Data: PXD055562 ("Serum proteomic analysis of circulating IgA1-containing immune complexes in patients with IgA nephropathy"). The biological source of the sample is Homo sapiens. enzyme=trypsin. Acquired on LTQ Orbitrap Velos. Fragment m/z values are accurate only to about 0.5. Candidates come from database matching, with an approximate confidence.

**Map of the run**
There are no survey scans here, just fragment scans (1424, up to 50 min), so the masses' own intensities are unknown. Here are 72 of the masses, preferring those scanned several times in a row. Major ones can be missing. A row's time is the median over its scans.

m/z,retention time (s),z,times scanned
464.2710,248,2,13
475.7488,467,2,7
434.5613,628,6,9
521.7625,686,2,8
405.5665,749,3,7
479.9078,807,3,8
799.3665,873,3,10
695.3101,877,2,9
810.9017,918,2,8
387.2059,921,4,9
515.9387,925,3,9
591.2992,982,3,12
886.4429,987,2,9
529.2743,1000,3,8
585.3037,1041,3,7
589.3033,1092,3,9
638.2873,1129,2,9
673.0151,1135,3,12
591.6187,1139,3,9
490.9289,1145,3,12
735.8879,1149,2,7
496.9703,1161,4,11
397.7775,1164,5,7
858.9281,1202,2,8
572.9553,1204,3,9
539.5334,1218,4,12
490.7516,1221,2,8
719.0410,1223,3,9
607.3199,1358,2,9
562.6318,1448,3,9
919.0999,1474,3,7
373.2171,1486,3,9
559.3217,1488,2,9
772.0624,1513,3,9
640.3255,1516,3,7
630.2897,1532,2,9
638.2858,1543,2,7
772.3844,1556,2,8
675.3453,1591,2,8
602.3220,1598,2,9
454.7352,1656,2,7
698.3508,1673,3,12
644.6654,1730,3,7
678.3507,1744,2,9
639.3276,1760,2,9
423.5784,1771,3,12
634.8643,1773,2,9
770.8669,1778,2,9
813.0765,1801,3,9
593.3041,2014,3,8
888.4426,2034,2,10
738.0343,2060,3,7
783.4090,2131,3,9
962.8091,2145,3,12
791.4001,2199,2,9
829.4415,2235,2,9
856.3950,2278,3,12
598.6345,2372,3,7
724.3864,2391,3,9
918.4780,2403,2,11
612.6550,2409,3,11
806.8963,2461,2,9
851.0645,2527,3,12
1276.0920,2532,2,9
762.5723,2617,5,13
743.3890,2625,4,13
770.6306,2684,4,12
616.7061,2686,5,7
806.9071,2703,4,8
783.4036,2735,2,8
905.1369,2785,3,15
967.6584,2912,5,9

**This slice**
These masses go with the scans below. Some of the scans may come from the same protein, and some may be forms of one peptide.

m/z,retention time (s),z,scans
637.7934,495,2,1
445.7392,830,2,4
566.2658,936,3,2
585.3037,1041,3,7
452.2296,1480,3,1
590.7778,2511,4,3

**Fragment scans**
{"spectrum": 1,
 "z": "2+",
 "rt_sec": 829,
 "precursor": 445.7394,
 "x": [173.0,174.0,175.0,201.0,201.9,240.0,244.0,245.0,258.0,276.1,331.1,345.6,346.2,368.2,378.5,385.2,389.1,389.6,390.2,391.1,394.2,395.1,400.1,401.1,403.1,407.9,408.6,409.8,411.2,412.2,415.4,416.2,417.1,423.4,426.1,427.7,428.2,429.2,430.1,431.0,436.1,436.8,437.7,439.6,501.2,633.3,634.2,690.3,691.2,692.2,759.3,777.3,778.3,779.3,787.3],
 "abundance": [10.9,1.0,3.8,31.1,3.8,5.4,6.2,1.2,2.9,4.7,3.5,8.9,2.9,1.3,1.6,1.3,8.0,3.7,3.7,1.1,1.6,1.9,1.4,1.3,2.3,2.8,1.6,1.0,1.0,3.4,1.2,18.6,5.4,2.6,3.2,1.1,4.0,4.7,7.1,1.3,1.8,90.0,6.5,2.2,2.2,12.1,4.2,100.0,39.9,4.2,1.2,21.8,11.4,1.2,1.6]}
Best match: LSWLDTR, probability 0.15; else EESRITR, probability 0.15
Interpreted peaks (best match): 690.3 y5, 436.8 prec-H2O(2+), 691.2 y5 M+1, 201.0 b2, 777.3 y6, 778.3 y6 M+1, 173.0 a2, 345.6 y5(2+), 389.1 y6(2+), 276.1 y2, 175.0 y1, 258.0 y2-H2O

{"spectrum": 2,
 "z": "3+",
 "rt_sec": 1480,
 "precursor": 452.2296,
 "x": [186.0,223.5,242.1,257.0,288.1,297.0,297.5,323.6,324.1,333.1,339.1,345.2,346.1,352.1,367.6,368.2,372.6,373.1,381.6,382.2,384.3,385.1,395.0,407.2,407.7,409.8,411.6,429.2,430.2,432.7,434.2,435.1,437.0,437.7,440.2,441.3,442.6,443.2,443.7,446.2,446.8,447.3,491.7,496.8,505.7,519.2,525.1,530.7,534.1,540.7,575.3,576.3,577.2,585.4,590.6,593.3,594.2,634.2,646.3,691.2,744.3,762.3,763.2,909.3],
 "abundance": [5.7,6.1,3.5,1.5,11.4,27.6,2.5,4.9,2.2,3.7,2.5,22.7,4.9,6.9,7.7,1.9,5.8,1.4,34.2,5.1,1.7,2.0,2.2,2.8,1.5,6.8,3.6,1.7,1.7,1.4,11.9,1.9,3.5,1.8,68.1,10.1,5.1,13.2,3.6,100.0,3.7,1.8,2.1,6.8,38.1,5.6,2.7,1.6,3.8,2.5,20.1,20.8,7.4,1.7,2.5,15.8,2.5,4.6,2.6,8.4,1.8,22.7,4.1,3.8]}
Best match: not identified

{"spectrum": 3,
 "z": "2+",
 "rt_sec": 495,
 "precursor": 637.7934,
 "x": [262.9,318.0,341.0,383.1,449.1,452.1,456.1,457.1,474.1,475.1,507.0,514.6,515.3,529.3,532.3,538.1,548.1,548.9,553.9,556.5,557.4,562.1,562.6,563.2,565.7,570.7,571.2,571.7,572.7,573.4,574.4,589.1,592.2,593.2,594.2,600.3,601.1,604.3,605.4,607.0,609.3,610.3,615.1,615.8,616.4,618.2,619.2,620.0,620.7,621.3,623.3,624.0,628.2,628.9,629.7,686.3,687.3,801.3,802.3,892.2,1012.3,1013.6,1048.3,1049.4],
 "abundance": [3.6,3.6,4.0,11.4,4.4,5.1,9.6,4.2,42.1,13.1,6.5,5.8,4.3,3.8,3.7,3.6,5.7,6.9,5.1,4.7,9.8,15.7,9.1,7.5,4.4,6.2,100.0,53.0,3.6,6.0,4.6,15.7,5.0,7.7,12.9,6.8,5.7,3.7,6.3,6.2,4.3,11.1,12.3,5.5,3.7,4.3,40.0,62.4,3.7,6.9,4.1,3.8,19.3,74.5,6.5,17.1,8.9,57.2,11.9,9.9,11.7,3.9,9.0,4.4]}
Best match: IIRSSEDPNED, probability 0.98
Interpreted peaks: 571.2 b10(2+), 628.9 prec-H2O(2+), 801.3 b7, 474.1 y4, 686.3 b6, 589.1 y5, 475.1 y4 M+1, 802.3 b7 M+1, 1012.3 b9, 383.1 b3, 892.2 y8, 456.1 y4-H2O, 1048.3 y9, 687.3 b6 M+1, 452.1 b4-H2O, 1049.4 y9 M+1, 529.3 a5, 262.9 y2

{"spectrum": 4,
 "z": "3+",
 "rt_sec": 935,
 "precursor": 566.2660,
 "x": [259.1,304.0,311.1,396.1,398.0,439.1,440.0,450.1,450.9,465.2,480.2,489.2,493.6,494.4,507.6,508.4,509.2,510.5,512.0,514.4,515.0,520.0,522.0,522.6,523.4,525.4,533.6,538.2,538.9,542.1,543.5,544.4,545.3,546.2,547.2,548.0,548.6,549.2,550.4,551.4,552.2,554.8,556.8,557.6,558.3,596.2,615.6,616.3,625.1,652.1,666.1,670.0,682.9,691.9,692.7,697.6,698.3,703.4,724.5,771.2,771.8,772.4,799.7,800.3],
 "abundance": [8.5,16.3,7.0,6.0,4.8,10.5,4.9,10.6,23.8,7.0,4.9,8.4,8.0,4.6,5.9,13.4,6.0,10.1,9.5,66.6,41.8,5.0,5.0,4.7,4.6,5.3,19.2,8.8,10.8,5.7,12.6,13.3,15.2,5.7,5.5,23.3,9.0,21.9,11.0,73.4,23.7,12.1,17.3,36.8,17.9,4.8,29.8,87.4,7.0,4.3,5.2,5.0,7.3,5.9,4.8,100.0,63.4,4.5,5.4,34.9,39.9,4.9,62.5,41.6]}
Best match: VGFYESDVM(+15.99)GRGHAR, probability 0.95; else VGFYESDVMGRGH(+15.99)AR, probability 0.05
Interpreted peaks (best match): 697.6 y12(2+), 551.4 y10(2+) or b10(2+), 514.4 y13(3+), 799.7 y14(2+), 800.3 y7, 771.2 y13(2+), 533.6 y14(3+), 304.0 b3

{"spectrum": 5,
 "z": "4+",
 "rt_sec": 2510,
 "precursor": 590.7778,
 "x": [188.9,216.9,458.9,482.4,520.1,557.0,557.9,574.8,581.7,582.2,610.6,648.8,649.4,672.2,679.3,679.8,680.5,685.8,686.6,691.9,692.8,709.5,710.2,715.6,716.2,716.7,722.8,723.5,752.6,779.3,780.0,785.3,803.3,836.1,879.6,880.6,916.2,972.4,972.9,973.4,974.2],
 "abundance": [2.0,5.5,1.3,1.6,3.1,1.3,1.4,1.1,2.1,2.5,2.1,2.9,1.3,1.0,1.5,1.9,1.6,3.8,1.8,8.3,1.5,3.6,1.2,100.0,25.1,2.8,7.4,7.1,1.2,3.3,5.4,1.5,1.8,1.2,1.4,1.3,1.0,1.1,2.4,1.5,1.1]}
Best match: SEAEDASLLSFM(+15.99)QGYMKHATK, probability 0.75; else SEAEDASLLSFMQGYM(+15.99)KHATK, probability 0.25
Interpreted peaks (best match): 715.6 y6 or y19(3+), 691.9 y18(3+), 722.8 y12(2+), 216.9 b2, 779.3 y13(2+), 520.1 y13(3+), 648.8 y17(3+), 972.9 y17(2+)

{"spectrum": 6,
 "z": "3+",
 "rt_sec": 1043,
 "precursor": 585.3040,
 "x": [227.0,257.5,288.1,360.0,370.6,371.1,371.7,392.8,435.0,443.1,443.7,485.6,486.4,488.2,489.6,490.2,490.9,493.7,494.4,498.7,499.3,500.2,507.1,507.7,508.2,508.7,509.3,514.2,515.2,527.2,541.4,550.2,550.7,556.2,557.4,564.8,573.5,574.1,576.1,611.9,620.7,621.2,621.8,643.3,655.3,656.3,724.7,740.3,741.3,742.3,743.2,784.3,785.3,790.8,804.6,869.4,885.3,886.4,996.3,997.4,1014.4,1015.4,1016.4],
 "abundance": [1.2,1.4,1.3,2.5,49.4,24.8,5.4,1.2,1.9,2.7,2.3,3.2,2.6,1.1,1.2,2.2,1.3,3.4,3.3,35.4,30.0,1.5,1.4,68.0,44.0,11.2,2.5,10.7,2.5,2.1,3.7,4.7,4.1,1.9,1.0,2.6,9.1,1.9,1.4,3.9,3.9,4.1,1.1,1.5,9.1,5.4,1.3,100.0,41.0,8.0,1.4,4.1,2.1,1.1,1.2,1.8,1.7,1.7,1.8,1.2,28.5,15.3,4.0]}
Best match: DDTKAILEQISAHGQK, probability 0.90
Interpreted peaks: 740.3 y7 or b14(2+), 507.7 b9(2+), 1014.4 b9, 371.1 y10(3+) or y7(2+), 1015.4 b9 M+1, 514.2 b5-NH3, 443.1 b4-NH3, 515.2 b5-NH3 M+1, 443.7 b8(2+)

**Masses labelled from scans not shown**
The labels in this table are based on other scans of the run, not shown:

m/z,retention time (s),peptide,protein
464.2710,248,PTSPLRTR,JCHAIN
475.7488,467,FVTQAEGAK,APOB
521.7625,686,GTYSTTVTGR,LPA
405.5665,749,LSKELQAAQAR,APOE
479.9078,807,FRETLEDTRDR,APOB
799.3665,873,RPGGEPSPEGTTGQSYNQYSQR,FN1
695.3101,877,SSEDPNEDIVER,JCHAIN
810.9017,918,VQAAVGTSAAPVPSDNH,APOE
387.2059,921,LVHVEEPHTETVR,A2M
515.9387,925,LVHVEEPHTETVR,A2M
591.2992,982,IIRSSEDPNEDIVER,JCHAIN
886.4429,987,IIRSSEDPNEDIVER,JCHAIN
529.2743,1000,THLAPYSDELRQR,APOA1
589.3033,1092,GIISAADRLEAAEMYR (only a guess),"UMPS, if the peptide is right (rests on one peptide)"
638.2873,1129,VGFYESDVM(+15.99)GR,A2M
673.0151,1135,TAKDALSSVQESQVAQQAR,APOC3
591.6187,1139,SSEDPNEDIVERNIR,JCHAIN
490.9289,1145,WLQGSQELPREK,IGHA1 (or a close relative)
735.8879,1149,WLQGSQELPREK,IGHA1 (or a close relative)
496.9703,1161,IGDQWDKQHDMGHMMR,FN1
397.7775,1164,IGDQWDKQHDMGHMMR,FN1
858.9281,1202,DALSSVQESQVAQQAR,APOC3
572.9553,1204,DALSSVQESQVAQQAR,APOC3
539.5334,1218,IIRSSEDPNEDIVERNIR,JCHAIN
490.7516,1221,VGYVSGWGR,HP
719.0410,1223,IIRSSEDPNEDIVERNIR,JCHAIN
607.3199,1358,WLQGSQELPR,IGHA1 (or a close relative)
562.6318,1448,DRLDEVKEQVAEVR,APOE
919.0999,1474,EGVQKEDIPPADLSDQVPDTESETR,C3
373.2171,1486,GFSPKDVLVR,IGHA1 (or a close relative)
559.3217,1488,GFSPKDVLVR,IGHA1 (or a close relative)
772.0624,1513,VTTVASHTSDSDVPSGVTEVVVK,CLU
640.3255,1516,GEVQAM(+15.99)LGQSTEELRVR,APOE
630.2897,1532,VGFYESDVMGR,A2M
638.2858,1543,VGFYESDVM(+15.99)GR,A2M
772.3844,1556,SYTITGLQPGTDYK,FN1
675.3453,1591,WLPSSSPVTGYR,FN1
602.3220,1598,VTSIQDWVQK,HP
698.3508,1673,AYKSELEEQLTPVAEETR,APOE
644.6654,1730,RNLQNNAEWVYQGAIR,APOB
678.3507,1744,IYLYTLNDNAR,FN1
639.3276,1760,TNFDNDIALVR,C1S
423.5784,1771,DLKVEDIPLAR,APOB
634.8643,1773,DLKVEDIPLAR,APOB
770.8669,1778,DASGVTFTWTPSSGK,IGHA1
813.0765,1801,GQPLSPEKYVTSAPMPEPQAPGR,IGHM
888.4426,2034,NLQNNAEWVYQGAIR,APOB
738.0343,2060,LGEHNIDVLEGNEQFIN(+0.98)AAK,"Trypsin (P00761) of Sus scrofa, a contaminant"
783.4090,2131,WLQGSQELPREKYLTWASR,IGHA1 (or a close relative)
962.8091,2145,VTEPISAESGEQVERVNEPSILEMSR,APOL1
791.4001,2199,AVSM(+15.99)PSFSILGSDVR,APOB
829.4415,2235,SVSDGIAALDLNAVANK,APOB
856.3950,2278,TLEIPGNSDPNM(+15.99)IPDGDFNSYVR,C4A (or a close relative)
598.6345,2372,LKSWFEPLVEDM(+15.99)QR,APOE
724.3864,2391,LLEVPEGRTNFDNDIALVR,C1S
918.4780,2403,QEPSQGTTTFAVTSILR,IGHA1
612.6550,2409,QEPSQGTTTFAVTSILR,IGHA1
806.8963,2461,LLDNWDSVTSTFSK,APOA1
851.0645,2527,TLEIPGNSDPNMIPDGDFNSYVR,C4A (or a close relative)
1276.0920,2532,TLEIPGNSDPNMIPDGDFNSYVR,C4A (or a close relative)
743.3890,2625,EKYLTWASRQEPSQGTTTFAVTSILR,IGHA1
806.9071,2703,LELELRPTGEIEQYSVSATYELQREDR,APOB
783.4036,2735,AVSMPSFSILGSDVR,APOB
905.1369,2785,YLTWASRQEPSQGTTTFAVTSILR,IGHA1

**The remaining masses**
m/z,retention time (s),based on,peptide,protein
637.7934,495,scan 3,IIRSSEDPNED,JCHAIN
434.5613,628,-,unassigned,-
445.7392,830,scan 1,LSWLDTR (only a guess),-
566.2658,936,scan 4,VGFYESDVM(+15.99)GRGHAR (site uncertain),A2M
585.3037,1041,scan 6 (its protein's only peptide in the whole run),DDTKAILEQISAHGQK,FAM83H (rests on one peptide)
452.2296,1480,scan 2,unassigned,-
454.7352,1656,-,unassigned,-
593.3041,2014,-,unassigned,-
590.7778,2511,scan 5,SEAEDASLLSFM(+15.99)QGYMKHATK (site uncertain),APOC3
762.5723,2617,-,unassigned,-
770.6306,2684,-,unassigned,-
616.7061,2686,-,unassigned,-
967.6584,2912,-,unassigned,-